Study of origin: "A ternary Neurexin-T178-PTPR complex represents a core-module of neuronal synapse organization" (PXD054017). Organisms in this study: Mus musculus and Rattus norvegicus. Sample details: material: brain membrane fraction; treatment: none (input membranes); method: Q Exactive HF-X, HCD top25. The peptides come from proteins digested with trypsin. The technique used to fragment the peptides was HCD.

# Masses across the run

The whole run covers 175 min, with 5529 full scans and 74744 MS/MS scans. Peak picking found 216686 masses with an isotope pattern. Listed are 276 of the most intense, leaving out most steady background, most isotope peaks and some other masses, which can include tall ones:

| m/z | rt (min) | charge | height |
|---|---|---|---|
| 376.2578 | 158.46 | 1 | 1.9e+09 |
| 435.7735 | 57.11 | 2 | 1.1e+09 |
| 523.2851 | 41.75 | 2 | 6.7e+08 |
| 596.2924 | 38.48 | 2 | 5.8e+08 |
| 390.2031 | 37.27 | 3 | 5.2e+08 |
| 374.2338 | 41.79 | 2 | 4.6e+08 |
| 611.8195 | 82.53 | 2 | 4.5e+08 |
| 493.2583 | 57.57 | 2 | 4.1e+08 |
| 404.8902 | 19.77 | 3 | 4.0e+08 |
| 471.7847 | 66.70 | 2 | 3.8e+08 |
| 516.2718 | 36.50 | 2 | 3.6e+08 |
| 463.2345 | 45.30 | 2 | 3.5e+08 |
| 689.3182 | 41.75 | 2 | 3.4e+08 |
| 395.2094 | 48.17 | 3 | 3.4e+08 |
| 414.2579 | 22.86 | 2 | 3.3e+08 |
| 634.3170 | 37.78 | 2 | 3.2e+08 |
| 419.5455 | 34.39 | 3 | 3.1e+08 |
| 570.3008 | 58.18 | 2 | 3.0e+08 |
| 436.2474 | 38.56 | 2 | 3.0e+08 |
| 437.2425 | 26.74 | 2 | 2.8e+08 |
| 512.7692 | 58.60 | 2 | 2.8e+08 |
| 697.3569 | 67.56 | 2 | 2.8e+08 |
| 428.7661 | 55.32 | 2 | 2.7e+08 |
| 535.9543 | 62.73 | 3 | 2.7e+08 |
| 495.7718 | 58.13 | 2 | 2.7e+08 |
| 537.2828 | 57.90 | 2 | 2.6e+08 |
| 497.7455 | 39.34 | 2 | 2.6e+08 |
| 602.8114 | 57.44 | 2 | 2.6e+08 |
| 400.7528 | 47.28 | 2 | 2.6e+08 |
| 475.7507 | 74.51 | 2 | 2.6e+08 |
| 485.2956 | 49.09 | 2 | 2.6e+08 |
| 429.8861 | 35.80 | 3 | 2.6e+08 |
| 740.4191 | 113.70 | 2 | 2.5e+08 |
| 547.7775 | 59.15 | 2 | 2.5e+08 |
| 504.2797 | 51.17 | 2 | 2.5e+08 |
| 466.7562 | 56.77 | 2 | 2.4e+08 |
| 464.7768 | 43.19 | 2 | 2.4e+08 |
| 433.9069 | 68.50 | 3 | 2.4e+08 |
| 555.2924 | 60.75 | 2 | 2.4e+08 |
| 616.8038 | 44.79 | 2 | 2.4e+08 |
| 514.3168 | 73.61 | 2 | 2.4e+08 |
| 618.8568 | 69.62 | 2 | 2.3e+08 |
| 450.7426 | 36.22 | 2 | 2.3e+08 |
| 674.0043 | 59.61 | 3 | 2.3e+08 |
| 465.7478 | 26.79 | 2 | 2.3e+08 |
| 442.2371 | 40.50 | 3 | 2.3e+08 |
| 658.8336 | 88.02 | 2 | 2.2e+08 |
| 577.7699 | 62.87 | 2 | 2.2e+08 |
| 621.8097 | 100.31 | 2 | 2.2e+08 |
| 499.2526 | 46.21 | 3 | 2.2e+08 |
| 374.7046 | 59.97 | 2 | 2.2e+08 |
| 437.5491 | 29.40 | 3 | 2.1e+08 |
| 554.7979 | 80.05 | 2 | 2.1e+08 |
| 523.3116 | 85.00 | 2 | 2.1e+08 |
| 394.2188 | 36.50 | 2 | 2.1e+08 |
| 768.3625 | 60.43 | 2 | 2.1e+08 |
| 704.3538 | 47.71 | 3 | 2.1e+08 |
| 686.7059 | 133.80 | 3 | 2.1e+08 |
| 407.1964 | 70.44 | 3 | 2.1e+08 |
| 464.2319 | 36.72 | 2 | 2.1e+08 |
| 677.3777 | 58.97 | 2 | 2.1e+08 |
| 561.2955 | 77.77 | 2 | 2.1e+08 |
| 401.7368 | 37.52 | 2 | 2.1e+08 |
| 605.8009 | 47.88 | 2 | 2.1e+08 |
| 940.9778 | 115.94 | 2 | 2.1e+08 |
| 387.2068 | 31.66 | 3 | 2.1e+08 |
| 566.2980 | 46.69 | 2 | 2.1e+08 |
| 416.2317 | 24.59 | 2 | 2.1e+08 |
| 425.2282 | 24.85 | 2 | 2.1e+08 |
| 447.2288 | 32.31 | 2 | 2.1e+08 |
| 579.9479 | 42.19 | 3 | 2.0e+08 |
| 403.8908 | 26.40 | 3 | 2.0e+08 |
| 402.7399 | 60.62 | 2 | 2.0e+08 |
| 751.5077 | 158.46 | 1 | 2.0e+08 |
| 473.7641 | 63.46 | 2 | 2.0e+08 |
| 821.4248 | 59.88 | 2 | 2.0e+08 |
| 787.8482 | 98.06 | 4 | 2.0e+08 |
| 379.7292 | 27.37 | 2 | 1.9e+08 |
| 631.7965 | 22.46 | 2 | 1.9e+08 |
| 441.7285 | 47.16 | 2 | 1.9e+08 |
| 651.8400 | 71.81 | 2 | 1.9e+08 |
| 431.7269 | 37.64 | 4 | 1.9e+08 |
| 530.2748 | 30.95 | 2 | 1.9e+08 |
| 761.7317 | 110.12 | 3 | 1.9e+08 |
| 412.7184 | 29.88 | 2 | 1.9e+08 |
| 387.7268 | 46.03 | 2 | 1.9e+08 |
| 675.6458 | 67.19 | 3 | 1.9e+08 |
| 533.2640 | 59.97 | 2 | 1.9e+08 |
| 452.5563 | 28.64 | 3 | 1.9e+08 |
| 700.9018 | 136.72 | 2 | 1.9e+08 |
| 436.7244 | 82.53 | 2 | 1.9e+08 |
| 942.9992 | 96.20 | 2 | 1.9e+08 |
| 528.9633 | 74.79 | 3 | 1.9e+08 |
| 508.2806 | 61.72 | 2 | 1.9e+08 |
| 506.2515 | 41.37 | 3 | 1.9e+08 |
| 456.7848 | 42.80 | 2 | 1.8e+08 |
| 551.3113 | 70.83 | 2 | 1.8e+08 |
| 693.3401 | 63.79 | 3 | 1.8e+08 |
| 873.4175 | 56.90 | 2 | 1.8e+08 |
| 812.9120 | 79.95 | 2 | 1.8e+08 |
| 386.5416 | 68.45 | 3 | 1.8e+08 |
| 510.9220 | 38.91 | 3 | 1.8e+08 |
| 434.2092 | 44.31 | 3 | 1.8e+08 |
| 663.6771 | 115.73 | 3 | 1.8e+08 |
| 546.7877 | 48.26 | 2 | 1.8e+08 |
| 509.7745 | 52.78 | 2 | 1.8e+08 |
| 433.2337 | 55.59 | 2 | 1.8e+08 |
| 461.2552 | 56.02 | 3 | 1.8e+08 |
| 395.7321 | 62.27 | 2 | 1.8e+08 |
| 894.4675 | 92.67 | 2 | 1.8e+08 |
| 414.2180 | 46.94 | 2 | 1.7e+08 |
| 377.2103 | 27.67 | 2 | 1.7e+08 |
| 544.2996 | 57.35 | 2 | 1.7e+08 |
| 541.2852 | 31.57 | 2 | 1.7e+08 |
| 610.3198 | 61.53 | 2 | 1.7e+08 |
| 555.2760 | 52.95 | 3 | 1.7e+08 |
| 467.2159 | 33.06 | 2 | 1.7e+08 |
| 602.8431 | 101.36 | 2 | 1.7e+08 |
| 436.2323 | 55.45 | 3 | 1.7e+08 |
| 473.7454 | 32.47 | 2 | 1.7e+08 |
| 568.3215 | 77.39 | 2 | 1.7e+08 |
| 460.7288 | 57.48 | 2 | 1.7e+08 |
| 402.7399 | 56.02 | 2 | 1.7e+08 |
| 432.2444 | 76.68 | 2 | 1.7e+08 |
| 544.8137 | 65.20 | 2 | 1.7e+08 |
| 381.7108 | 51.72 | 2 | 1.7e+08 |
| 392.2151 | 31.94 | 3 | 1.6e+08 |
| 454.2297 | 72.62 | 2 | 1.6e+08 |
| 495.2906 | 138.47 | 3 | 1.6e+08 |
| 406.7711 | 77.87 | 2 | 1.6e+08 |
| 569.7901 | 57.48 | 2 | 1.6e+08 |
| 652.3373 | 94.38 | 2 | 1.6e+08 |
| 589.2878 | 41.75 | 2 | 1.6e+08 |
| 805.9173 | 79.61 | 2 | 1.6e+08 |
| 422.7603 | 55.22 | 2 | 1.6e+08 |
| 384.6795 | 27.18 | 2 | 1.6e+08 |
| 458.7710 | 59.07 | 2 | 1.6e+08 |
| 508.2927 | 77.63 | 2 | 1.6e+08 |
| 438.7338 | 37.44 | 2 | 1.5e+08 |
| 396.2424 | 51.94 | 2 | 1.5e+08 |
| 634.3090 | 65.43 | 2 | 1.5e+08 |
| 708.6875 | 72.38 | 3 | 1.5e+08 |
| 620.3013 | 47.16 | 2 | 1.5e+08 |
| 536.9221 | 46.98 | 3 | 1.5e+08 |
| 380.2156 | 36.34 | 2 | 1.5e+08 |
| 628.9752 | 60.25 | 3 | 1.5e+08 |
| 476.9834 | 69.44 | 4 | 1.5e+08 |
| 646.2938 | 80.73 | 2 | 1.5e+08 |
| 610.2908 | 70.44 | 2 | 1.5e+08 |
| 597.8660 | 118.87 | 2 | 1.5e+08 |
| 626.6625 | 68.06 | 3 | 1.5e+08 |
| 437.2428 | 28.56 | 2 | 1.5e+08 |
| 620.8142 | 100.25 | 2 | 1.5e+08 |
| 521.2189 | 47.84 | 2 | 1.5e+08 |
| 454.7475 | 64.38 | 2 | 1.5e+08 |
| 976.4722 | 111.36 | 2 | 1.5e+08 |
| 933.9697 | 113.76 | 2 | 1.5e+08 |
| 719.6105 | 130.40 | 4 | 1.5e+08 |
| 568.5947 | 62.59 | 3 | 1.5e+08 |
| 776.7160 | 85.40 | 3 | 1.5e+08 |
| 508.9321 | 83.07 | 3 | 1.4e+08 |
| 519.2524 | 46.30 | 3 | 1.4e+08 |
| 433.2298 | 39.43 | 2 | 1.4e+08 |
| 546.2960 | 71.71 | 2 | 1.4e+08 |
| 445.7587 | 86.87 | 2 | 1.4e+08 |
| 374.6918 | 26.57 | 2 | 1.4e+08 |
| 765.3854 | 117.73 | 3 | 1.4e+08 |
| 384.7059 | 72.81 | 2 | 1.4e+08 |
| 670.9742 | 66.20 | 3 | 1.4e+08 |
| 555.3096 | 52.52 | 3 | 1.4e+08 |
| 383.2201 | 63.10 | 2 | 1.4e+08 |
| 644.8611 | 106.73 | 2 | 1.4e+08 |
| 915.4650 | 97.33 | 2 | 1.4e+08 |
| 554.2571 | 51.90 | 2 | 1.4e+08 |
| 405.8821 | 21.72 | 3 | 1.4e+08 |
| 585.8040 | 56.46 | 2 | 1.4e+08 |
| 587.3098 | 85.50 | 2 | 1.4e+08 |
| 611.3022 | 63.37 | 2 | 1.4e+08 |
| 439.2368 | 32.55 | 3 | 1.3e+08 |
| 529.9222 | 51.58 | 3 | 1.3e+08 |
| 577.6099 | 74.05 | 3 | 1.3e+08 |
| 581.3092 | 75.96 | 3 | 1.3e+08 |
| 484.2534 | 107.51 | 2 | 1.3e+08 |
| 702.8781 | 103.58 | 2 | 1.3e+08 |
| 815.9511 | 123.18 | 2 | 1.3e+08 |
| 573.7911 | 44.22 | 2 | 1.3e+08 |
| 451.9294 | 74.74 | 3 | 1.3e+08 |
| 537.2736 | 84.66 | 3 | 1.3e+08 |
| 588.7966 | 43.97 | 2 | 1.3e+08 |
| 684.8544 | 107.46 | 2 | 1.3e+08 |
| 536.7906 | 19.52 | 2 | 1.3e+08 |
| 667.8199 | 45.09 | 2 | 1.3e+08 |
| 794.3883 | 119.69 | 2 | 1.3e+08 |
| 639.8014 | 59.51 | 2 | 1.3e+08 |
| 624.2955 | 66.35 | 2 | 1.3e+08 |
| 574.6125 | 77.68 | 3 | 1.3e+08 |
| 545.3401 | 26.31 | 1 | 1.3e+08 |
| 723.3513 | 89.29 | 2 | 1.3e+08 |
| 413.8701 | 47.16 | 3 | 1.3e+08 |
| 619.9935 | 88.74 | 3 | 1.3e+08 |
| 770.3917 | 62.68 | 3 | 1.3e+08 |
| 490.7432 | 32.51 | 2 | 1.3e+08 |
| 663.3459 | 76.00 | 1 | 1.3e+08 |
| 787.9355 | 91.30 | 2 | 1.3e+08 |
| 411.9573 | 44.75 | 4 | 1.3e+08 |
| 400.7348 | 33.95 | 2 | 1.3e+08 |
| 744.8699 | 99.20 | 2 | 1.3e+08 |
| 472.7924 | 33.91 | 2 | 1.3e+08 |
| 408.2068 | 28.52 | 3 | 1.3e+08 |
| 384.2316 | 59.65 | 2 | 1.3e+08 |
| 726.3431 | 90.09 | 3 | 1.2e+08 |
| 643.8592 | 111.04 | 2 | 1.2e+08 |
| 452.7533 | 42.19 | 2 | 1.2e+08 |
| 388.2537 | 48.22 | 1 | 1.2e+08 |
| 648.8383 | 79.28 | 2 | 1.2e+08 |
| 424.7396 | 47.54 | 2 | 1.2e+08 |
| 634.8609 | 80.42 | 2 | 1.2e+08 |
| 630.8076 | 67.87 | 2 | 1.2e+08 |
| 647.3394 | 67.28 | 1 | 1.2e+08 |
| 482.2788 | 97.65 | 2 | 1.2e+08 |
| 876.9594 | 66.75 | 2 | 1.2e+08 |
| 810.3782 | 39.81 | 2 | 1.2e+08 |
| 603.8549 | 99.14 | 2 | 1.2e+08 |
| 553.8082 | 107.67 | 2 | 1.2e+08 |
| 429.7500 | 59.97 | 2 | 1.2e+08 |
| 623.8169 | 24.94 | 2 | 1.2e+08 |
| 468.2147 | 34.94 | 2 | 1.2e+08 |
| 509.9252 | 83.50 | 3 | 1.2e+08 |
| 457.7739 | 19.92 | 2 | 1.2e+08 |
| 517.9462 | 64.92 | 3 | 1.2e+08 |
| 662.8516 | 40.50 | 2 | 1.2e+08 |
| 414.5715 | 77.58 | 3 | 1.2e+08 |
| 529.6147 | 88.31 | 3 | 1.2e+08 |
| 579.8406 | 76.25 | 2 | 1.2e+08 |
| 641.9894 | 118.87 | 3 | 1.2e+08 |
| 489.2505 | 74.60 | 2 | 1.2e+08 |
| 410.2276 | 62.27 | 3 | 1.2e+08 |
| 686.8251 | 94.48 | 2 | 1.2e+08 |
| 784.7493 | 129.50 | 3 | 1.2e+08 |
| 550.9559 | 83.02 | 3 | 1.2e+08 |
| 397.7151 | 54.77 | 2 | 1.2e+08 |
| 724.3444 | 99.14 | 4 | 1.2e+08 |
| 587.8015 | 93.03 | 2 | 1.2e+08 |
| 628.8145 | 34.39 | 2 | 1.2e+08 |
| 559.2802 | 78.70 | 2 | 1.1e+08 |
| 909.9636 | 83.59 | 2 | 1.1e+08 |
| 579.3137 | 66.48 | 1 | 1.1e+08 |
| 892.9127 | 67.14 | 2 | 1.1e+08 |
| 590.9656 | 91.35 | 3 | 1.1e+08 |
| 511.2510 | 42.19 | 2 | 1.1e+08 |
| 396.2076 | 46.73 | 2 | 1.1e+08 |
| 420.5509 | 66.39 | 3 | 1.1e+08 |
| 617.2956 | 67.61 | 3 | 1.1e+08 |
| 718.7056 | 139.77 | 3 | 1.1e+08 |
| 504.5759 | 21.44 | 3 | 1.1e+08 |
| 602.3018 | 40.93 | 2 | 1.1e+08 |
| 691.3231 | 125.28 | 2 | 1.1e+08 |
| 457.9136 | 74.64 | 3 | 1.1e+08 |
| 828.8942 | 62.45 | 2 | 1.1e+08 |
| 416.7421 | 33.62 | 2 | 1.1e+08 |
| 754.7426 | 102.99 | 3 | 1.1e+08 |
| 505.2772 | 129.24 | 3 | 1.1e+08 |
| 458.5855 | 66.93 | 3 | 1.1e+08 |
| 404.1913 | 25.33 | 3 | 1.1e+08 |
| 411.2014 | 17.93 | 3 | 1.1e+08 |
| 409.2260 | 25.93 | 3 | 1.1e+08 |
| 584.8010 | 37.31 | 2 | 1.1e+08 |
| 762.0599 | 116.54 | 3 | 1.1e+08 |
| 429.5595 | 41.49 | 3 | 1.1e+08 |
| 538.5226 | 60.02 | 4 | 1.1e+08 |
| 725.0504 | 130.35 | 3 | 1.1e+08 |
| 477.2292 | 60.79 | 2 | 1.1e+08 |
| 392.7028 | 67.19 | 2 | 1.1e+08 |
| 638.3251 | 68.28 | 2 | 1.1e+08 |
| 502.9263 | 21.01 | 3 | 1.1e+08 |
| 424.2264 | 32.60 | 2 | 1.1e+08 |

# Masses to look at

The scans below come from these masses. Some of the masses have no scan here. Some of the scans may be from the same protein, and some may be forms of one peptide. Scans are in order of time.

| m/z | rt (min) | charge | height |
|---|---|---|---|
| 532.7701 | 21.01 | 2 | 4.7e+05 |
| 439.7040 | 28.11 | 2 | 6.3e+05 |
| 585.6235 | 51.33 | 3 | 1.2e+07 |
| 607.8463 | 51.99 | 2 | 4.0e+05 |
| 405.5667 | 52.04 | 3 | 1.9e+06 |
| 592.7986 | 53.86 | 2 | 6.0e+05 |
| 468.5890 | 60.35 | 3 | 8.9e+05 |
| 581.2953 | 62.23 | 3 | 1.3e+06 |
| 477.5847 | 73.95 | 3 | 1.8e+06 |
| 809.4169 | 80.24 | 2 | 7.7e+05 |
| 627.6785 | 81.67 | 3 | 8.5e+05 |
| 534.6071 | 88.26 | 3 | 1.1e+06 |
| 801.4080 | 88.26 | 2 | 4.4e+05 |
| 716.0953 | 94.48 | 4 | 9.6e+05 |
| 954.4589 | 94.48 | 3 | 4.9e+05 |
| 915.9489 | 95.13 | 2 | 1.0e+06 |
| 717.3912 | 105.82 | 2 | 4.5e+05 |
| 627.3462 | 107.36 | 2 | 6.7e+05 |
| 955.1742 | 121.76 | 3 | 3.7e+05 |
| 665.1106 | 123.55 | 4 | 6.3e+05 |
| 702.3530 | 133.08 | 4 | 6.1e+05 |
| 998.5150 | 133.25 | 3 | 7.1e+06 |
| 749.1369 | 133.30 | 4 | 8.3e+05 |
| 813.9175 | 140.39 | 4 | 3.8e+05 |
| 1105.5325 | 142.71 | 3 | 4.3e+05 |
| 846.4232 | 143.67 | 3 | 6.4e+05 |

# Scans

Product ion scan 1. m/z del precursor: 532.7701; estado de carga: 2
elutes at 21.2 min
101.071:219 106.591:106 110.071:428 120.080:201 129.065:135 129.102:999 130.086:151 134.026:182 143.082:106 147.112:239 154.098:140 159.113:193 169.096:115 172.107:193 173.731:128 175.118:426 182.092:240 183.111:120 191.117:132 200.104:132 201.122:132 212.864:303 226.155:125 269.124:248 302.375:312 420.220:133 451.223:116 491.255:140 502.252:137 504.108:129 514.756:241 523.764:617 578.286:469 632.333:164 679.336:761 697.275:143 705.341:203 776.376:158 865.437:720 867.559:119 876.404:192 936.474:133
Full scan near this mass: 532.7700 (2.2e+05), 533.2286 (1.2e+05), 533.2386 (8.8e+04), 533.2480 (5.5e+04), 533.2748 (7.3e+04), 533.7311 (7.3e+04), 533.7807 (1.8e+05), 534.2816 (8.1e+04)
Peaks accounted for:
  175.118 y1
  420.220 y4
  491.255 y5
  578.286 y6
  679.336 y7
  865.437 y9
  936.474 y10
  200.104 b2
  182.092 b2-H2O
  269.124 b3-H2O
  101.071 a1
  172.107 a2
  523.764 precursor-H2O++
  143.082 int AA
  183.111 int VT-H2O
  201.122 int VT
Peptide: QASVTSAASSR
Confidence: very high, 99%

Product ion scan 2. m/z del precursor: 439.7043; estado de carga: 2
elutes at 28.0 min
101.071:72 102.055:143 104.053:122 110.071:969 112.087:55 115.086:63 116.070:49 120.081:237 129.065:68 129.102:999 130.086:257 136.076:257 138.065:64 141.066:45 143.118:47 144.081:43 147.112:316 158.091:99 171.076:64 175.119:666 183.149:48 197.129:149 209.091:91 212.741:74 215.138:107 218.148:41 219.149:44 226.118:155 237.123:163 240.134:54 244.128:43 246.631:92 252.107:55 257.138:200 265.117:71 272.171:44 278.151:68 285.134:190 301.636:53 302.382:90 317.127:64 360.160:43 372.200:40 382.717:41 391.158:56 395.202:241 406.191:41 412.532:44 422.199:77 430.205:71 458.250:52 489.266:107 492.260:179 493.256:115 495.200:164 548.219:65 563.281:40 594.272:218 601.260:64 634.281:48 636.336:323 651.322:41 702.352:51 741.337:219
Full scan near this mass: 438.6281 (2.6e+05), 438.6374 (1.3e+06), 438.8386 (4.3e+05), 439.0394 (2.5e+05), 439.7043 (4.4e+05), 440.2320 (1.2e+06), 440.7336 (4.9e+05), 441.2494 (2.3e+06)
Peaks accounted for:
  147.112 y1
  278.151 y2
  495.200 y4
  594.272 y5
  741.337 y6
  285.134 b2
  601.260 b5
  129.102 y1-H2O
  130.086 y1-NH3
  257.138 a2
  317.127 int VGC(+57.02)
  104.053 imm M
  110.071 imm H
  120.081 imm F
Peptide: HFVGC(+57.02)MK
Confidence: very high, 99%

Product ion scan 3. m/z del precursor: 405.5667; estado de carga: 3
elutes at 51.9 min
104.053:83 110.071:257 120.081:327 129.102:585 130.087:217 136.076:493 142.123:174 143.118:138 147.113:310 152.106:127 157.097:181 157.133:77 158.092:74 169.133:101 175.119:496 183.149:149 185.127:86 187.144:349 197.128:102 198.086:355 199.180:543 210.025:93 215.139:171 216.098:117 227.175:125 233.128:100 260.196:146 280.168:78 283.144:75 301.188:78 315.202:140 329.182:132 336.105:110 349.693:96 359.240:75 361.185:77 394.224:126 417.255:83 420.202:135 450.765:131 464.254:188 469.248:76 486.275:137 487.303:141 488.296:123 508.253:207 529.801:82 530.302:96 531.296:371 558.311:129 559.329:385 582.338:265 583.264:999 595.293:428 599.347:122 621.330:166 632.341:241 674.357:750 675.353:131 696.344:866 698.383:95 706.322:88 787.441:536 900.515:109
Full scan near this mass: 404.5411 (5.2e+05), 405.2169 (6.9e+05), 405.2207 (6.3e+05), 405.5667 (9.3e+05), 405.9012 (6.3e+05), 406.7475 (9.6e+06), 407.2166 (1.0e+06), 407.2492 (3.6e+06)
Peaks accounted for:
  175.119 y1
  417.255 y3
  488.296 y4
  559.329 y5
  280.168 y5++
  674.357 y6
  787.441 y7
  394.224 y7++
  900.515 y8
  450.765 y8++
  529.801 y10++
  558.311 y11++
  157.097 b2
  158.092 y1-NH3
  129.102 a2
  198.086 int GSA-H2O
  216.098 int GSA
  329.182 int GSAL
  530.302 y10++ isotope
  675.353 y6 isotope
Peptide: VGSALLDAANKR
Confidence: very high, 99%

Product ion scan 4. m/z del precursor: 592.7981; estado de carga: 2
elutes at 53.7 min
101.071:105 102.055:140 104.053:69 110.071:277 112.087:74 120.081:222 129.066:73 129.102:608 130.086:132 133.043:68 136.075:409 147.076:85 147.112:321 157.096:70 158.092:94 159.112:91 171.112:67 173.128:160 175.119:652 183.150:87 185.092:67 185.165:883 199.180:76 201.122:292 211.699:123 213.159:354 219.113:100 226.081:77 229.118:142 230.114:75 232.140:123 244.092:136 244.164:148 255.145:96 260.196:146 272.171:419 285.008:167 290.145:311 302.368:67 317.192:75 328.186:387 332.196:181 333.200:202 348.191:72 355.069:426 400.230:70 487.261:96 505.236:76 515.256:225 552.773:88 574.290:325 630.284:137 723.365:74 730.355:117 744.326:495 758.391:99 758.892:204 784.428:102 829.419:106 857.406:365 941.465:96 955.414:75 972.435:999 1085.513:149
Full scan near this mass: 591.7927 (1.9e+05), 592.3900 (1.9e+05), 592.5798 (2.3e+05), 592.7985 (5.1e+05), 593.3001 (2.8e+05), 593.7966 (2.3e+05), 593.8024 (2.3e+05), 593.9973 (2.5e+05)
Peaks accounted for:
  175.119 y1
  272.171 y2
  515.256 y4
  630.284 y5
  744.326 y6
  857.406 y7
  972.435 y8
  1085.513 y9
  213.159 b2
  328.186 b3
  158.092 y1-NH3
  255.145 y2-NH3
  955.414 y8-NH3
  185.165 a2
  201.122 int LD-CO
  226.081 int NE-H2O
  229.118 int LD
  244.092 int NE
  102.055 imm E
  112.087 imm R-NH3
Peptide: VLDINDNEPR
Confidence: very high, 99%

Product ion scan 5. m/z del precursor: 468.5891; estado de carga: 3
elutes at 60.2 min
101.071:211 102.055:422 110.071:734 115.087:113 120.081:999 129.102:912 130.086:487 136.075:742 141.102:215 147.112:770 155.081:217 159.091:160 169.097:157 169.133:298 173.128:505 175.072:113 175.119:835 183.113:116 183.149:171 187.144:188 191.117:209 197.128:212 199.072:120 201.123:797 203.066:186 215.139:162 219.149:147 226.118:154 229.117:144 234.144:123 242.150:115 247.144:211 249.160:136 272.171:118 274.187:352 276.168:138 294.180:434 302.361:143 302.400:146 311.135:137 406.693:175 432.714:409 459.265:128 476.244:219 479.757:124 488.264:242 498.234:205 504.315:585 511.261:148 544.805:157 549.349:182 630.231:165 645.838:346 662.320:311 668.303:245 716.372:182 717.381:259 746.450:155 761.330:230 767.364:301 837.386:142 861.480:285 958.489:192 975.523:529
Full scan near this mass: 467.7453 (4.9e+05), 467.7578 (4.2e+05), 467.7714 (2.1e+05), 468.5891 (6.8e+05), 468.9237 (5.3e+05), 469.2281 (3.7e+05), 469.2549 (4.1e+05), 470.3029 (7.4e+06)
Peaks accounted for:
  147.112 y1
  294.180 y2
  504.315 y4
  746.450 y6
  861.480 y7
  975.523 y8
  488.264 y8++
  544.805 y9++
  645.838 y11++
  201.123 b2
  129.102 y1-H2O
  130.086 y1-NH3
  276.168 y2-H2O
  958.489 y8-NH3
  479.757 y8-NH3++
  183.113 b2-H2O
  173.128 a2
  120.081 imm F
Peptide: LSDINDNKPIFK
Confidence: very high, 99%

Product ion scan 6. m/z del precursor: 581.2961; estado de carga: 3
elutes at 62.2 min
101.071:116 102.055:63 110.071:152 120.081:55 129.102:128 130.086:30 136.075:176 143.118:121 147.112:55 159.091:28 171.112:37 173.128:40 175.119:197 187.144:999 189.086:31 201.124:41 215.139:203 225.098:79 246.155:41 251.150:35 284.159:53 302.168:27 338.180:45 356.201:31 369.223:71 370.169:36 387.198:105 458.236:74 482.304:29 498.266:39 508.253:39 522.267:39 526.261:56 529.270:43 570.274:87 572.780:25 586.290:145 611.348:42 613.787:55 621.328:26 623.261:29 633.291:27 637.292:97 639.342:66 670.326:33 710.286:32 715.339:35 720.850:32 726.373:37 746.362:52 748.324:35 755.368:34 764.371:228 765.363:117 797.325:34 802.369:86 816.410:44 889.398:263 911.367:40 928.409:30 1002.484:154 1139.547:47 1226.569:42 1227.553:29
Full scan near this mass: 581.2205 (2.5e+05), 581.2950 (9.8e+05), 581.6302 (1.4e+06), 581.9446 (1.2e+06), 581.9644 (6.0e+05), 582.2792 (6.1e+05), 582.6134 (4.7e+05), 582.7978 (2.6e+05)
Peaks accounted for:
  175.119 y1
  387.198 y3
  458.236 y4
  529.270 y5
  586.290 y6
  715.339 y7
  802.369 y8
  889.398 y9
  1002.484 y10
  1139.547 y11
  570.274 y11++
  1226.569 y12
  613.787 y12++
  670.326 y13++
  720.850 y14++
  764.371 y15++
  215.139 b2
  302.168 b3
  370.169 y3-NH3
  755.368 y15-H2O++
  284.159 b3-H2O
  187.144 a2
  173.128 int LS-CO
  189.086 int ST
  201.124 int LS
  225.098 int SH
  251.150 int HL
  338.180 int LSH
  102.055 imm E
  110.071 imm H
  1227.553 y12 isotope
Peptide: TLSTLSHLSSEGAAPDR
Confidence: very high, 99%

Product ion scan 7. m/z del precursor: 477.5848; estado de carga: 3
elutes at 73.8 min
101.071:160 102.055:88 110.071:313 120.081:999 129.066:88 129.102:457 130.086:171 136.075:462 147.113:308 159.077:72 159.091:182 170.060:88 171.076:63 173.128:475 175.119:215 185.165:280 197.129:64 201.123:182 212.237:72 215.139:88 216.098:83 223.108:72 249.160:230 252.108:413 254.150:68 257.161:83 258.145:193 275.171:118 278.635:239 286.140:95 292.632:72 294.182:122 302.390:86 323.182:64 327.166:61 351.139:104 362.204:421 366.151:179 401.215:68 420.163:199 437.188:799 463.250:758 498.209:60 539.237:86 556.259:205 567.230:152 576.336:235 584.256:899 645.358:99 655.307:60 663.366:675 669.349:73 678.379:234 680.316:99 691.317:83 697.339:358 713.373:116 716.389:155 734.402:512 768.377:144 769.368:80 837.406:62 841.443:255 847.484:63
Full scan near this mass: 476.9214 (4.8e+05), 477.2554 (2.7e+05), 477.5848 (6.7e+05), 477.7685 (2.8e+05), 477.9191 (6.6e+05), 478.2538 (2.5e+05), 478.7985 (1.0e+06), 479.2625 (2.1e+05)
Peaks accounted for:
  147.113 y1
  275.171 y2
  362.204 y3
  463.250 y4
  576.336 y5
  663.366 y6
  734.402 y7
  847.484 y8
  252.108 b2
  366.151 b3
  437.188 b4
  584.256 b5
  292.632 b5++
  697.339 b6
  768.377 b7
  129.102 y1-H2O
  130.086 y1-NH3
  257.161 y2-H2O
  258.145 y2-NH3
  645.358 y6-H2O
  323.182 y6-H2O++
  716.389 y7-H2O
  420.163 b4-NH3
  567.230 b5-NH3
  680.316 b6-NH3
  837.406 b8-H2O
  556.259 a5
  669.349 a6
  159.077 int AS
  173.128 int SL-CO
  197.129 int LT-H2O
  201.123 int SL
  215.139 int LT
  216.098 int SQ
  101.071 imm Q
  110.071 imm H
  120.081 imm F
  769.368 b7 isotope
Peptide: NHNAFLASLTSQK
Confidence: very high, 99%

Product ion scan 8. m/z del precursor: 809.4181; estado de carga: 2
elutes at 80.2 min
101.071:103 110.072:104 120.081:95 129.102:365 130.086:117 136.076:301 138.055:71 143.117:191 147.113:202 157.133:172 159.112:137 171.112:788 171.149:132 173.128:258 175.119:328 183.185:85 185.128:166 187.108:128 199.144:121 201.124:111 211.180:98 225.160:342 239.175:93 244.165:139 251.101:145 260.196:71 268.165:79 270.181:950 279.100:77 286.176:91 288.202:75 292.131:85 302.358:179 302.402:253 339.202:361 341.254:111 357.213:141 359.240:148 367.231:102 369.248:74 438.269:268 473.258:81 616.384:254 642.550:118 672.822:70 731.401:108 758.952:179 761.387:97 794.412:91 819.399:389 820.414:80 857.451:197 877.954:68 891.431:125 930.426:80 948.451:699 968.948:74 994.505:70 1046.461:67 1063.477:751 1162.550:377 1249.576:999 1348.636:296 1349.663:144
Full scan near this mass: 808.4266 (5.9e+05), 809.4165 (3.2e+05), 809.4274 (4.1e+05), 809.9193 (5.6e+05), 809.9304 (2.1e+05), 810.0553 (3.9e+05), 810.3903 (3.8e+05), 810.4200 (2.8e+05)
Peaks accounted for:
  175.119 y1
  288.202 y2
  359.240 y3
  616.384 y6
  731.401 y7
  891.431 y8
  948.451 y9
  1063.477 y10
  1162.550 y11
  1249.576 y12
  1348.636 y13
  171.112 b2
  270.181 b3
  369.248 b4
  1046.461 y10-NH3
  438.269 b5-H2O
  143.117 a2
  341.254 a4
  157.133 int AL-CO
  159.112 int VS-CO
  171.149 int VV-CO
  185.128 int AL
  187.108 int VS
  199.144 int VV
  268.165 int VVS-H2O
  286.176 int VVS
  357.213 int AVVS
Peptide: VAVVSVDGC(+57.02)DTGVALR
Confidence: very high, 99%

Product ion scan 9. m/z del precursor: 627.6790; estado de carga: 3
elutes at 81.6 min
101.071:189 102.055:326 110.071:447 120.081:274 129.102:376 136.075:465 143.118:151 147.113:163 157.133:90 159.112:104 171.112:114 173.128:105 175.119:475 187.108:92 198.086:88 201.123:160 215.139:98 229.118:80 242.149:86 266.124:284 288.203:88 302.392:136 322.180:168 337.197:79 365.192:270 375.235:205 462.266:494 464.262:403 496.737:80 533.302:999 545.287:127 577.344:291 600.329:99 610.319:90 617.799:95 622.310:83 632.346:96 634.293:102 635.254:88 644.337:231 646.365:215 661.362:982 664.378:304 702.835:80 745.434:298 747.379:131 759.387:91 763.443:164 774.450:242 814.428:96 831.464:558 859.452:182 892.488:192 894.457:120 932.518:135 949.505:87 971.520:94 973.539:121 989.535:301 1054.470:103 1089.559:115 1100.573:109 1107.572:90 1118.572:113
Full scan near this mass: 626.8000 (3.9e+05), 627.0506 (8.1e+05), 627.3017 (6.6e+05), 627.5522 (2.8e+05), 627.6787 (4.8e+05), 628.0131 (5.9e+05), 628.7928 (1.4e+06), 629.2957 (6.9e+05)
Peaks accounted for:
  175.119 y1
  288.203 y2
  375.235 y3
  462.266 y4
  533.302 y5
  661.362 y6
  774.450 y7
  831.464 y8
  932.518 y9
  989.535 y10
  1118.572 y11
  266.124 b3
  365.192 b4
  464.262 b5
  577.344 b6
  664.378 b7
  763.443 b8
  892.488 b9
  949.505 b10
  1107.572 b12
  644.337 y6-NH3
  322.180 y6-H2O++
  814.428 y8-NH3
  971.520 y10-H2O
  1100.573 y11-H2O
  600.329 y12-H2O++
  646.365 b7-H2O
  745.434 b8-H2O
  1089.559 b12-H2O
  545.287 b12-H2O++
  101.071 a2
  337.197 a4
  143.118 int GL-CO
  159.112 int SV-CO
  171.112 int GL
  173.128 int LS-CO
  187.108 int SV
  201.123 int LS
  229.118 int VE
  242.149 int LQ
  102.055 imm E
  110.071 imm H
Peptide: AGHVVLSVEGTGLQASSLR
Confidence: very high, 99%

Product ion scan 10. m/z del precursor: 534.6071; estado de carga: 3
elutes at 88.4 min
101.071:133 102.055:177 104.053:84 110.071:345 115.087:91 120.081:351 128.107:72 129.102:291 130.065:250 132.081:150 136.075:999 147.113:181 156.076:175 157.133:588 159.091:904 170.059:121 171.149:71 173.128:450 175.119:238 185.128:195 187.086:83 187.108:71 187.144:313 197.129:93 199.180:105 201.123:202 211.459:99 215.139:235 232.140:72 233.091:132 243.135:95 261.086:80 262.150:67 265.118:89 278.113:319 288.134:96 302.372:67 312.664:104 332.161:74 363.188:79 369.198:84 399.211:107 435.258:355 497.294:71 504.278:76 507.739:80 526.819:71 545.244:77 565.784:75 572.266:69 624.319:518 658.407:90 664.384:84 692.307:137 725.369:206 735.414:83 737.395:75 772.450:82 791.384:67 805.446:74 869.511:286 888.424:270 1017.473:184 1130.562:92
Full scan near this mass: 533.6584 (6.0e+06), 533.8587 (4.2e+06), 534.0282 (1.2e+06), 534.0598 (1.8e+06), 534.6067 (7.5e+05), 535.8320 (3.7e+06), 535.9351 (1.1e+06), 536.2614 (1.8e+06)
Peaks accounted for:
  175.119 y1
  262.150 y2
  399.211 y3
  624.319 y5
  312.664 y5++
  725.369 y6
  363.188 y6++
  888.424 y7
  1017.473 y8
  1130.562 y9
  565.784 y9++
  185.128 b2
  157.133 a2
  187.144 int TL-CO
  197.129 int TL-H2O
  215.139 int TL
  243.135 int LE
  265.118 int YT
  288.134 int WT
  101.071 imm Q
  102.055 imm E
  110.071 imm H
  136.075 imm Y
  159.091 imm W
Peptide: ALWTLEYTPQHSR
Confidence: very high, 99%

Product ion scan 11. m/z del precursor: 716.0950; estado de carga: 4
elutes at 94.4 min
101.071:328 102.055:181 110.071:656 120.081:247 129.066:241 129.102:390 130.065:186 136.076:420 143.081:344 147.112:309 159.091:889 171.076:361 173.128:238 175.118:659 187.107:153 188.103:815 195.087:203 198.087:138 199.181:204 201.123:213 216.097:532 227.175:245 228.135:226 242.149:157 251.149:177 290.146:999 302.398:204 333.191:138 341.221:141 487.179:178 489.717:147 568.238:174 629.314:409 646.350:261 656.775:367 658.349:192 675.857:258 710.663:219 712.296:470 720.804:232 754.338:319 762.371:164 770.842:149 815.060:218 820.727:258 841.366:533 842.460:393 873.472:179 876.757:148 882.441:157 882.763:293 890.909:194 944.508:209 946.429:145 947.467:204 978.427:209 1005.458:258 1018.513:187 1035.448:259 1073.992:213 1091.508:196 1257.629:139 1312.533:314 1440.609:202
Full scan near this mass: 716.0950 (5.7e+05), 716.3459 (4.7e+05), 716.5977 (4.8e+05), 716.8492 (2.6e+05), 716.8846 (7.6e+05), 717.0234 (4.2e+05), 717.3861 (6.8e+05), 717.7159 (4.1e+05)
Peaks accounted for:
  175.118 y1
  290.146 y2
  568.238 y4
  754.338 y6
  841.366 y7
  978.427 y8
  489.717 y8++
  1035.448 y9
  1312.533 y12
  656.775 y12++
  1440.609 y13
  720.804 y13++
  890.909 y17++
  1005.458 y19++
  1073.992 y20++
  820.727 y23+++
  882.763 y24+++
  216.097 b2
  712.296 y13-NH3++
  946.429 y18-NH3++
  198.087 b2-H2O
  188.103 a2
  129.066 int GA
  173.128 int SI-CO
  187.107 int SV
  195.087 int GH
  199.181 int IL-CO
  201.123 int SI
  227.175 int IL
  228.135 int VQ
  242.149 int GAL
  251.149 int LH
  341.221 int LVQ
  101.071 imm Q
  110.071 imm H
  136.076 imm Y
  159.091 imm W
Peptide: NTWSILHTQGALVQGGYGHSSVYDDR
Confidence: very high, 99%

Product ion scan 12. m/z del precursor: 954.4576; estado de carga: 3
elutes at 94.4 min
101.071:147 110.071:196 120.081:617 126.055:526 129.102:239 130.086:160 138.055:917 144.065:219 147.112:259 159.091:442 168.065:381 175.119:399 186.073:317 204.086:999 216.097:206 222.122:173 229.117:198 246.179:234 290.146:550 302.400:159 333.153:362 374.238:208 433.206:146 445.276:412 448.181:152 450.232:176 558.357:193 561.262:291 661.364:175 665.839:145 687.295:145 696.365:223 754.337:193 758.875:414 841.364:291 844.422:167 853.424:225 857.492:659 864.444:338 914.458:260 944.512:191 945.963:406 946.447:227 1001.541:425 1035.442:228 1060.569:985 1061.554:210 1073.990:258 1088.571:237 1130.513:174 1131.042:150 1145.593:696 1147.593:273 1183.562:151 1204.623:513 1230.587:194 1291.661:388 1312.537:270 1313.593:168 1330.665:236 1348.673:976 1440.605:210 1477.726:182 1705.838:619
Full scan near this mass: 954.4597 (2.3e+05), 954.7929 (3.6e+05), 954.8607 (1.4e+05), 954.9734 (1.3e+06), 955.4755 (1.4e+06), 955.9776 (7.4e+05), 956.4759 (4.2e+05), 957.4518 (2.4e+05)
The same neutral mass as scan 11, at another charge and at about the same time. Recurring here: scan 11's y1, y2, y6, y7, y9, y12, y13 and y20++.
Peaks accounted for:
  175.119 y1
  290.146 y2
  754.337 y6
  841.364 y7
  1035.442 y9
  1312.537 y12
  1440.605 y13
  1073.990 y20++
  1130.513 y21++
  1230.587 y23++
  216.097 b2
  1147.593 b22++
  946.447 y18-NH3++
  561.262 b10-NH3++
  101.071 imm Q
  110.071 imm H
  159.091 imm W
Peptide: NTWSILHTQGALVQGGYGHSSVYDDR
Confidence: high, 90%

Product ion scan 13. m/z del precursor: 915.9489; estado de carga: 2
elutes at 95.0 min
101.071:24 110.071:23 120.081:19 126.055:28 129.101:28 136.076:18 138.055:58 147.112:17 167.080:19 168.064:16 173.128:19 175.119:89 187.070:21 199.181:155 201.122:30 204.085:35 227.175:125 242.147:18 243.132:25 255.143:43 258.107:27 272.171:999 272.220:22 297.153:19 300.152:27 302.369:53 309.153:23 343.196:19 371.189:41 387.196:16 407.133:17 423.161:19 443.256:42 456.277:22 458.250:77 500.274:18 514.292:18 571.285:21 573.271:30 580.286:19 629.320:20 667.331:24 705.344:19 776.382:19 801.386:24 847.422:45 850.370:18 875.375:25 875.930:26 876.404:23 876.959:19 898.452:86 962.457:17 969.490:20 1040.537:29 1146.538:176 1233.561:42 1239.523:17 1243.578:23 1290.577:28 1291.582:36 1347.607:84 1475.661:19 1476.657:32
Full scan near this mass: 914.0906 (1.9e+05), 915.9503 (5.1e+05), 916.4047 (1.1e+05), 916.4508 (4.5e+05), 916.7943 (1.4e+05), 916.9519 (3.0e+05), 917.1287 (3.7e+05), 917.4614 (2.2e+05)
Peaks accounted for:
  175.119 y1
  272.171 y2
  387.196 y3
  500.274 y4
  629.320 y5
  776.382 y6
  847.422 y7
  962.457 y8
  1146.538 y10
  1233.561 y11
  1290.577 y12
  1347.607 y13
  1475.661 y15
  227.175 b2
  255.143 y2-NH3
  850.370 y17-H2O++
  580.286 b7-H2O
  667.331 b8-H2O
  199.181 a2
  187.070 int EG
  243.132 int LE
  258.107 int EGA
  300.152 int LEG
  371.189 int LEGA
  120.081 imm F
  1291.582 y12 isotope
  1476.657 y15 isotope
Peptide: LLEGAGGSPSDAFEIDPR
Confidence: very high, 99%

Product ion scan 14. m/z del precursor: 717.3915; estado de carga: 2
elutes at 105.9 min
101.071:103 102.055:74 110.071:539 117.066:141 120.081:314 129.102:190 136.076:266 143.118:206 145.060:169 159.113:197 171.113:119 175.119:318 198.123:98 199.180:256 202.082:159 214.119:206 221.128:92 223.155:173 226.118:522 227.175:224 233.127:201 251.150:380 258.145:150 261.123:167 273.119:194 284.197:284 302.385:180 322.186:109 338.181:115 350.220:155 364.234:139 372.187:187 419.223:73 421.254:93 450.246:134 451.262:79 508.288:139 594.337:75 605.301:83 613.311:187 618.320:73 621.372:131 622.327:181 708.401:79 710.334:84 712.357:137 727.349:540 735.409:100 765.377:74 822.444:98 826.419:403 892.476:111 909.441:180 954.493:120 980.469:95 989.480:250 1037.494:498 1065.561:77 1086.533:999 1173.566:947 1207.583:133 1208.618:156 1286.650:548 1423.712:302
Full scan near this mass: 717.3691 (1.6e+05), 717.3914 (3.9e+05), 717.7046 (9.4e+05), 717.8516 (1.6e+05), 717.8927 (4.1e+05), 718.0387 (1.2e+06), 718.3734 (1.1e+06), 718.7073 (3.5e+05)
Peaks accounted for:
  175.119 y1
  618.320 y5
  909.441 y8
  980.469 y9
  1037.494 y10
  227.175 b2
  284.197 b3
  199.180 a2
  102.055 imm E
  120.081 imm F
Peptide: LLGIGAGSFSINER
Confidence: very high, 99%

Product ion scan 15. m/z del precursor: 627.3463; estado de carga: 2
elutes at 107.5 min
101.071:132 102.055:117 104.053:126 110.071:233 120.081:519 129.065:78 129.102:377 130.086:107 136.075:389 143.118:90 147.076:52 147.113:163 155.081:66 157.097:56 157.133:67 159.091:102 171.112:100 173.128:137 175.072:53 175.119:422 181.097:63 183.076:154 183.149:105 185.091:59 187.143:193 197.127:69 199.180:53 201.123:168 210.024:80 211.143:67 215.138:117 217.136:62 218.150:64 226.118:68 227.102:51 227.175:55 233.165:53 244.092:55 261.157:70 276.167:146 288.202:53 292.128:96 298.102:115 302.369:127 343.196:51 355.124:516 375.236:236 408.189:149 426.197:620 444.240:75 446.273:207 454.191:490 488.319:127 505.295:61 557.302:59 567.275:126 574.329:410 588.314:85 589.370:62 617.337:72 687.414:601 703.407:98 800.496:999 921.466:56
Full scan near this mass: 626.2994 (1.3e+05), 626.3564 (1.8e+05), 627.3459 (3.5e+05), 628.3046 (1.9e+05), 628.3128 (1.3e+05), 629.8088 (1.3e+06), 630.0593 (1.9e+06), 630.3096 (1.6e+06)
Peaks accounted for:
  175.119 y1
  276.167 y2
  375.236 y3
  446.273 y4
  574.329 y5
  687.414 y6
  800.496 y7
  183.076 b2
  298.102 b3
  355.124 b4
  454.191 b5
  567.275 b6
  557.302 y5-NH3
  155.081 a2
  426.197 a5
  129.102 int GV-CO
  143.118 int AV-CO
  157.097 int GV
  171.112 int AV
  173.128 int VT-CO
  199.180 int LL-CO
  201.123 int VT
  227.175 int LL
  244.092 int ADG
  101.071 imm Q
Peptide: (-17.03)-QADGVLLQAVTR
Confidence: very high, 99%

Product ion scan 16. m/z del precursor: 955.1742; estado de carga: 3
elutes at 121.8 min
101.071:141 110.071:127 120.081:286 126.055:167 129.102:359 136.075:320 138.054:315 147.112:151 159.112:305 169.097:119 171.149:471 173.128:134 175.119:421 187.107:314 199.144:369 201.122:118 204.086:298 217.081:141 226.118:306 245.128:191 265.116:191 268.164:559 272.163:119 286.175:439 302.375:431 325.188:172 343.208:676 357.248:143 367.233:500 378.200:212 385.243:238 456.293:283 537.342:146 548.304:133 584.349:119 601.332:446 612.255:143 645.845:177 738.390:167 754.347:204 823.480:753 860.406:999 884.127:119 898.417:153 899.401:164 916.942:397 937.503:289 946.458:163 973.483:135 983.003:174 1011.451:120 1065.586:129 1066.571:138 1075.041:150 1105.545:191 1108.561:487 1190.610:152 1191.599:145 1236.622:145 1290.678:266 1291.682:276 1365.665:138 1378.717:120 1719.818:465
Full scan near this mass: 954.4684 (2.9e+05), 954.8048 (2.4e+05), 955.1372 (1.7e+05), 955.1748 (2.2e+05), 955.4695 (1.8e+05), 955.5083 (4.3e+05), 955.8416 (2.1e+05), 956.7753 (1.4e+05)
Peaks accounted for:
  175.119 y1
  601.332 y5
  738.390 y6
  898.417 y7
  1108.561 y9
  1236.622 y10
  1365.665 y11
  1719.818 y14
  860.406 y14++
  916.942 y15++
  973.483 y16++
  1105.545 y18++
  1190.610 y20++
  199.144 b2
  286.175 b3
  385.243 b4
  268.164 b3-H2O
  367.233 b4-H2O
  171.149 a2
  357.248 a4
  173.128 int TV-CO
  201.122 int TV
  226.118 int PQ
  265.116 int TY
  272.163 int GIT
  378.200 int ITY
  612.255 int PQEEQ
  101.071 imm Q
  110.071 imm H
  136.075 imm Y
Peptide: VVSVVGITYLLPQEEQPLC(+57.02)HPTVER
Confidence: very high, 99%
Apparently also in the isolation window: SVTDYDFAPFLNNSPQQNPAAQLPAR, charge 3, m/z 954.47; its peaks: b2 187.107, y3 343.208, y4 456.293, y5 584.349, y8 823.480, y10 1065.586, y12 1290.678

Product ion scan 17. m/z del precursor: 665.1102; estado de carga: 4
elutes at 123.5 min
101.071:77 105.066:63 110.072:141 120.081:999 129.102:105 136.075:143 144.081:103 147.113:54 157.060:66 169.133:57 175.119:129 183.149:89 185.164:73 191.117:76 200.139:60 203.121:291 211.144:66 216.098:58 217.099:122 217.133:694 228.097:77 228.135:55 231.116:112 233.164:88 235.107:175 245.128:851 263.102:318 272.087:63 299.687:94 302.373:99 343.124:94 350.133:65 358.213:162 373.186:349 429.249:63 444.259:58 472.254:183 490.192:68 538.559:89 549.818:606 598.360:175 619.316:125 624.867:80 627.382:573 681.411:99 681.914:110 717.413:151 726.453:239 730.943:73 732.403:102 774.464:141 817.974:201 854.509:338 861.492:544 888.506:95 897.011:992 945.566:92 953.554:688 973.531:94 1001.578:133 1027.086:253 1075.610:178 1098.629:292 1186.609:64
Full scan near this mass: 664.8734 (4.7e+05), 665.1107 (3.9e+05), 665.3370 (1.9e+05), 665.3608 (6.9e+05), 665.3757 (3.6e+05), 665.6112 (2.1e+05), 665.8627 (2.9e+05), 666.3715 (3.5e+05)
Peaks accounted for:
  175.119 y1
  598.360 y6
  299.687 y6++
  945.566 y9
  624.867 y11++
  681.411 y12++
  730.943 y13++
  774.464 y14++
  817.974 y15++
  861.492 y16++
  897.011 y17++
  953.554 y18++
  1027.086 y19++
  1075.610 y20++
  717.413 y20+++
  263.102 b2
  350.133 b3
  888.506 y17-NH3++
  490.192 b5-H2O
  235.107 a2
  183.149 int PI-CO
  211.144 int PI
  217.133 int PF-CO
  228.135 int GGL
  245.128 int PF
  358.213 int PFI
  429.249 int APFI
  110.072 imm H
  120.081 imm F
  681.914 y12++ isotope
Peptide: FDSSAPFIASSSVLFRPIHPVGGLR
Confidence: very high, 99%

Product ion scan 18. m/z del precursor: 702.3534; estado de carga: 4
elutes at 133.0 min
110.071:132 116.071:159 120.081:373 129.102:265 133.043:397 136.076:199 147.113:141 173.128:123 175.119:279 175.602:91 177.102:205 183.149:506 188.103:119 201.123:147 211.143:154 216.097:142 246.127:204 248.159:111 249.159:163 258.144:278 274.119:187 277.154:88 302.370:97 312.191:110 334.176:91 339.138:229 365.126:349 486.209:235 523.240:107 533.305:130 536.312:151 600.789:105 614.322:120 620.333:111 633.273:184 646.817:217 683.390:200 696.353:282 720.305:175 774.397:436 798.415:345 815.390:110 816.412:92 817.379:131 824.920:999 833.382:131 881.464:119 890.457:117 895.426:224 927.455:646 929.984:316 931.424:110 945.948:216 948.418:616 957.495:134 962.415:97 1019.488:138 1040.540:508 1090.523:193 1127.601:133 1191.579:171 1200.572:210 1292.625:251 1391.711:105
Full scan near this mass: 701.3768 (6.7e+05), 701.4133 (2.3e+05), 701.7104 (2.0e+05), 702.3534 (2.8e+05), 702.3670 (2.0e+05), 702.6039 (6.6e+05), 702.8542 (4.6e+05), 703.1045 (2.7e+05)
Peaks accounted for:
  147.113 y1
  248.159 y2
  533.305 y4
  890.457 y7
  1019.488 y8
  1090.523 y9
  1191.579 y10
  1292.625 y11
  646.817 y11++
  1391.711 y12
  696.353 y12++
  774.397 y14++
  824.920 y15++
  881.464 y16++
  929.984 y17++
  620.333 y17+++
  339.138 b3
  486.209 b4
  633.273 b5
  720.305 b6
  833.382 b7
  948.418 b8
  523.240 b9++
  129.102 y1-H2O
  116.071 y2-NH3++
  258.144 y4-H2O++
  816.412 y15-NH3++
  815.390 b7-H2O
  173.128 int SL-CO
  183.149 int PI-CO
  201.123 int SL
  211.143 int PI
  312.191 int PIT
  110.071 imm H
  120.081 imm F
Peptide: SNHFFSLDPITGVVTTAEELDRETK
Confidence: very high, 99%
Apparently also in the isolation window: GFC(+57.02)LEDFTFLR, charge 2, m/z 702.83; its peaks: y1 175.119, b3 365.126, y4 536.312, y5 683.390, y6 798.415, y7 927.455, y8 1040.540, y9 1200.572

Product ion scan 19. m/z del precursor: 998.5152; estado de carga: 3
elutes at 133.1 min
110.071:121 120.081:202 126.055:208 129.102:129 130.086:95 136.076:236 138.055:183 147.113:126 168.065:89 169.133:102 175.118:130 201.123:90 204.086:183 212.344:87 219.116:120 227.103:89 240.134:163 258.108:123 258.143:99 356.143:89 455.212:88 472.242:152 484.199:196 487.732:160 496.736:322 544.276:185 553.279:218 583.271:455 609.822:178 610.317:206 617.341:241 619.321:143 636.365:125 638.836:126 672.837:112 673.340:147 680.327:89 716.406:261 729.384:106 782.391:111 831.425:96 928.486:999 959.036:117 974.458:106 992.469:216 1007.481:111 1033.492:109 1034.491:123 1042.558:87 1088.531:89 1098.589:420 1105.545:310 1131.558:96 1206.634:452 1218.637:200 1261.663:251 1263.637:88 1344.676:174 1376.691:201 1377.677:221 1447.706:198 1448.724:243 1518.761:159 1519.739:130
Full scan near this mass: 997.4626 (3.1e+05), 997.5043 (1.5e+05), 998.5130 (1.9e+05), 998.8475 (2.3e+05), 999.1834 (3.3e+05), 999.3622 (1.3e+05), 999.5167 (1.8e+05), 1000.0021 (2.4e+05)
Peaks accounted for:
  147.113 y1
  617.341 y5
  716.406 y6
  831.425 y7
  928.486 y8
  1098.589 y10
  1261.663 y11
  1376.691 y12
  1447.706 y13
  1518.761 y14
  455.212 b4
  583.271 b5
  680.327 b6
  992.469 b9
  1105.545 b10
  1218.637 b11
  129.102 y1-H2O
  130.086 y1-NH3
  974.458 b9-H2O
  1088.531 b10-NH3
  1344.676 b13-H2O
  169.133 a2
  201.123 int SL
  227.103 int PE
  240.134 int IGS-H2O
  258.108 int EQ
  258.143 int IGS
  356.143 int PEE
  484.199 int PEEQ
  619.321 int PDVGHL
  636.365 int PPNTLI
  110.071 imm H
  136.076 imm Y
  1377.677 y12 isotope
  1448.724 y13 isotope
Peptide: VPEEQPPNTLIGSLAADYGLPDVGHLYK
Confidence: high, 95%

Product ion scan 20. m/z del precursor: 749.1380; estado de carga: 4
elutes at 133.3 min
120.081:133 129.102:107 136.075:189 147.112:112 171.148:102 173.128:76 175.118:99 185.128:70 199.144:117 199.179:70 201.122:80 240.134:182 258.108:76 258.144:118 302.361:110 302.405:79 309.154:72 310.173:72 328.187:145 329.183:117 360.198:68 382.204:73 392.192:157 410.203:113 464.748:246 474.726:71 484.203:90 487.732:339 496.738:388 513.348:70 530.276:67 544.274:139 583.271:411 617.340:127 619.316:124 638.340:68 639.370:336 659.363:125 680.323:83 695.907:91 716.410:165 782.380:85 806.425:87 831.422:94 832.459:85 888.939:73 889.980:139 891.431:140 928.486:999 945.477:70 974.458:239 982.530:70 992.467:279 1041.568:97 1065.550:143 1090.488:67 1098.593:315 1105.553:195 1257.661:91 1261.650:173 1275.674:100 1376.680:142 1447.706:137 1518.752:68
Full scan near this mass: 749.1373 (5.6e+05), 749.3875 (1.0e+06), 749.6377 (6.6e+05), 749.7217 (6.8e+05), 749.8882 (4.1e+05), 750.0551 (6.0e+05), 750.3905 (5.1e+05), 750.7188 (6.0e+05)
The same neutral mass as scan 19, in a different charge state and at about the same time. Recurring here: that scan's y5, y6, y8, y10, y11, y12, y13 and y14.
Peaks accounted for:
  147.112 y1
  310.173 y2
  617.340 y5
  716.410 y6
  928.486 y8
  464.748 y8++
  1041.568 y9
  1098.593 y10
  1261.650 y11
  1376.680 y12
  1447.706 y13
  1518.752 y14
  583.271 b5
  680.323 b6
  992.467 b9
  1105.553 b10
  129.102 y1-H2O
  974.458 b9-H2O
  173.128 int SL-CO
  185.128 int LA
  201.122 int SL
  240.134 int IGS-H2O
  258.108 int EQ
  258.144 int IGS
  309.154 int PPN
  329.183 int NTL
  410.203 int PPNT
  484.203 int PEEQ
  619.316 int PDVGHL
  136.075 imm Y
Peptide: VPEEQPPNTLIGSLAADYGLPDVGHLYK
Confidence: very high, 98%
Apparently also in the isolation window: VVEMPSTDLPLGTTFWLGQR, charge 3, m/z 749.72; its peaks: y1 175.118, b2 199.144, b3 328.187, y3 360.198, y5 659.363, y6 806.425, y9 1065.550, y11 1275.674

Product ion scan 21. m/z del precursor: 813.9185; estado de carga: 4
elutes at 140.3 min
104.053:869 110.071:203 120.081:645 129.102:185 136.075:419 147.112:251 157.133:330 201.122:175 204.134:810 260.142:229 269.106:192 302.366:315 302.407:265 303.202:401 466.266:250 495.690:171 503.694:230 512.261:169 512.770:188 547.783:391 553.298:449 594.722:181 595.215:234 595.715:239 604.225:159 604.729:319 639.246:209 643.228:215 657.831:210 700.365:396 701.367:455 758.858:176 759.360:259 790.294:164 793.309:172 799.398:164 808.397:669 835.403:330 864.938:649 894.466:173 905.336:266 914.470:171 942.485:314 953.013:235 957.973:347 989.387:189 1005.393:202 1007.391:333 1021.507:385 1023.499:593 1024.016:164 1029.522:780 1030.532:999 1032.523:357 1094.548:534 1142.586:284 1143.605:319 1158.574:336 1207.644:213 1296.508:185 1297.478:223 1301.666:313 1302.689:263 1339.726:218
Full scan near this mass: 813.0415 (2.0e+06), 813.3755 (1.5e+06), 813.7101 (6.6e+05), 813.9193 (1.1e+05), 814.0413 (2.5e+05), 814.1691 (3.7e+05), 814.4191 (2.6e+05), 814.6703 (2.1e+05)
Peaks accounted for:
  835.403 y7
  1021.507 y9
  1158.574 y10
  657.831 y12++
  758.858 y14++
  808.397 y15++
  864.938 y16++
  914.470 y17++
  957.973 y18++
  894.466 b8
  1023.499 b9
  512.261 b9++
  1094.548 b10
  547.783 b10++
  1207.644 b11
  799.398 y15-H2O++
  157.133 a2
  104.053 imm M
  110.071 imm H
  512.770 b9++ isotope
  759.360 y14++ isotope
Peptide: ALDNNRPLEAIMSVLVSDGVHSVTAQC(+57.02)SLR
Confidence: high, 90%
Apparently also in the isolation window: MHMNEFNTMSALSEIFSYVGK, charge 3, m/z 812.71; its peaks: y1 147.112, y2 204.134, b2 269.106, y3 303.202, y4 466.266, y5 553.298, b5 643.228, y6 700.365, b6 790.294, y8 942.485, b8 1005.393, y9 1029.522

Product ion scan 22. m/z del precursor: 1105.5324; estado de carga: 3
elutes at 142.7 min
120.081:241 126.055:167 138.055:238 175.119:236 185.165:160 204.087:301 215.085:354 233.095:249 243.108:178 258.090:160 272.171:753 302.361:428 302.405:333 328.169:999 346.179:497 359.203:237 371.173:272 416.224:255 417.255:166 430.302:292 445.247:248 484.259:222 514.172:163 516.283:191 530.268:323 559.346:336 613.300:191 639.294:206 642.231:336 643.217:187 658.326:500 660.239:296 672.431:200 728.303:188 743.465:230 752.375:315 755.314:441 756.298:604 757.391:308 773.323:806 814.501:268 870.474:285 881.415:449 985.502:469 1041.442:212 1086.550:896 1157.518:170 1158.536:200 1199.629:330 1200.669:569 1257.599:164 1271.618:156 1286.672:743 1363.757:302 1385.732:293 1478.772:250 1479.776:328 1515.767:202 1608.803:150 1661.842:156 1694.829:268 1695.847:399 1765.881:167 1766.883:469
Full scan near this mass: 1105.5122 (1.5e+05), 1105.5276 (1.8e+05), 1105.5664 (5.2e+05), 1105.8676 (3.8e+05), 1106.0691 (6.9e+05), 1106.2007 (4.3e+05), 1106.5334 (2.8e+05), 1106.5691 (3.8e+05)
Peaks accounted for:
  175.119 y1
  272.171 y2
  359.203 y3
  416.224 y4
  530.268 y5
  658.326 y6
  757.391 y7
  870.474 y8
  985.502 y9
  1086.550 y10
  1199.629 y11
  1286.672 y12
  1385.732 y13
  1661.842 y15
  1271.618 y23++
  660.239 b5
  773.323 b6
  1041.442 b9
  514.172 b4-H2O
  642.231 b5-H2O
  643.217 b5-NH3
  755.314 b6-H2O
  756.298 b6-NH3
  243.108 int QN
  258.090 int PC(+57.02)
  371.173 int PC(+57.02)I
  484.259 int PC(+57.02)IL
  613.300 int PC(+57.02)ILE
  639.294 int PGNPC(+57.02)I
  120.081 imm F
Peptide: EC(+57.02)QNQIPGNPC(+57.02)ILEFEVSITDLVQNGSPR
Confidence: very high, 99%

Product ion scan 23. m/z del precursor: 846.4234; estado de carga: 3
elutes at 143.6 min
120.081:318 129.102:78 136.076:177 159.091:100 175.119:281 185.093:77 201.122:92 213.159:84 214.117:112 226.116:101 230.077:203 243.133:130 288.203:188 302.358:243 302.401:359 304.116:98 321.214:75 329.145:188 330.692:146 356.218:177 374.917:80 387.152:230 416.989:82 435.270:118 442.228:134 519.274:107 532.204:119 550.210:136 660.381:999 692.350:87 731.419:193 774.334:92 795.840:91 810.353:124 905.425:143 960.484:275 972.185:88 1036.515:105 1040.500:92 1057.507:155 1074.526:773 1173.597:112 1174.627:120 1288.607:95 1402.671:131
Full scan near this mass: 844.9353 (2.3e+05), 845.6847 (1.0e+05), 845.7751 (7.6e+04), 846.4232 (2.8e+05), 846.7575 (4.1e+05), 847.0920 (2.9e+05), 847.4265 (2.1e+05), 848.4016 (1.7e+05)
Peaks accounted for:
  175.119 y1
  288.203 y2
  435.270 y3
  660.381 y5
  330.692 y5++
  731.419 y6
  960.484 y8
  1074.526 y9
  1173.597 y10
  1288.607 y11
  1402.671 y12
  304.116 b3
  810.353 b7
  1036.515 b9
  1057.507 y9-NH3
  387.152 b4-H2O
  550.210 b5-H2O
  905.425 b8-H2O
  213.159 int LV
  214.117 int VN
  226.116 int PQ
  230.077 int ND
  243.133 int LE
  329.145 int VND
  356.218 int LEI
  442.228 int LVND
  519.274 int YLEI
  120.081 imm F
  136.076 imm Y
Peptide: SDTTYLEILVNDVNDNAPQFLR
Confidence: very high, 99%

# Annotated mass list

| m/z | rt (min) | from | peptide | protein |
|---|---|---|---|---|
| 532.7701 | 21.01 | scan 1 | QASVTSAASSR | Usp31 |
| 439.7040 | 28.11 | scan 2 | HFVGC(+57.02)MK | Celsr2 |
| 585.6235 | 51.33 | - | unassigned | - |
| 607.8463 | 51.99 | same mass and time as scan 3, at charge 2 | VGSALLDAANKR | Celsr2 |
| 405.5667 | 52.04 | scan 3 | VGSALLDAANKR | Celsr2 |
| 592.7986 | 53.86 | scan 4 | VLDINDNEPR | Cdh19 |
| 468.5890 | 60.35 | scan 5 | LSDINDNKPIFK | Cdh19 |
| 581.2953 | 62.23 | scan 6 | TLSTLSHLSSEGAAPDR | Usp31 |
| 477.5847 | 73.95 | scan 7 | NHNAFLASLTSQK | Atrn |
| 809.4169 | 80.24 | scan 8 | VAVVSVDGC(+57.02)DTGVALR | Celsr2 |
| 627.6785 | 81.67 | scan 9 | AGHVVLSVEGTGLQASSLR | Celsr2 |
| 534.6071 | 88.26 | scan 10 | ALWTLEYTPQHSR | Usp31 |
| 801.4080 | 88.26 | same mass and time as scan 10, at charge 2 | ALWTLEYTPQHSR | Usp31 |
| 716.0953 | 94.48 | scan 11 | NTWSILHTQGALVQGGYGHSSVYDDR | Atrn |
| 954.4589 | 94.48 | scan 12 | NTWSILHTQGALVQGGYGHSSVYDDR | Atrn |
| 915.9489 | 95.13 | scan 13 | LLEGAGGSPSDAFEIDPR | Celsr2 |
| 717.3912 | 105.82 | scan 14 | LLGIGAGSFSINER | Cdh19 |
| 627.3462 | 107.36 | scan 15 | (-17.03)-QADGVLLQAVTR | Celsr2 |
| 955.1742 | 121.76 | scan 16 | VVSVVGITYLLPQEEQPLC(+57.02)HPTVER | Usp31 |
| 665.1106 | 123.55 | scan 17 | FDSSAPFIASSSVLFRPIHPVGGLR | Celsr2 |
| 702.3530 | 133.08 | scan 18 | SNHFFSLDPITGVVTTAEELDRETK | Celsr2 |
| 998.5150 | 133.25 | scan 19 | VPEEQPPNTLIGSLAADYGLPDVGHLYK | Pcdh1 |
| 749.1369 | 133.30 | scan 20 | VPEEQPPNTLIGSLAADYGLPDVGHLYK | Pcdh1 |
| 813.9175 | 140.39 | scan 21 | ALDNNRPLEAIMSVLVSDGVHSVTAQC(+57.02)SLR | Celsr2 |
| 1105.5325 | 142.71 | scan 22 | EC(+57.02)QNQIPGNPC(+57.02)ILEFEVSITDLVQNGSPR | Pcdh1 |
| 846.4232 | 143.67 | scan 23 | SDTTYLEILVNDVNDNAPQFLR | Celsr2 |

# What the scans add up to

- Scans 1, 6, 10 and 16: 4 peptides of ubiquitinyl hydrolase 1 (Usp31, E9Q6Y8). These scans cover residues 66-82, 191-203, 510-534 and 791-801 of its 1344 residues.
- Scans 2, 3, 8, 9, 13, 15, 17, 18, 21 and 23: 10 peptides of Cadherin EGF LAG seven-pass G-type receptor 2 (Celsr2, Q9R0M0). These scans cover residues 228-252, 328-345, 796-817, 1087-1116, 1249-1273, 1479-1494, 1541-1547, 1648-1659, 1670-1688 and 2111-2122 of its 2919 residues.
- Scans 4, 5 and 14: 3 peptides of Cadherin 19, type 2 (Cdh19, E9Q3A7). These scans cover residues 80-93, 136-145 and 244-255 of its 770 residues.
- Scans 7, 11 and 12: 2 peptides of Attractin (Atrn, Q9WU60). These scans cover residues 484-509 and 817-829 of its 1428 residues.
- Scans 19, 20 and 22: 2 peptides of Protocadherin 1 (Pcdh1, Q8CFX3). These scans cover residues 42-69 and 100-128 of its 1038 residues.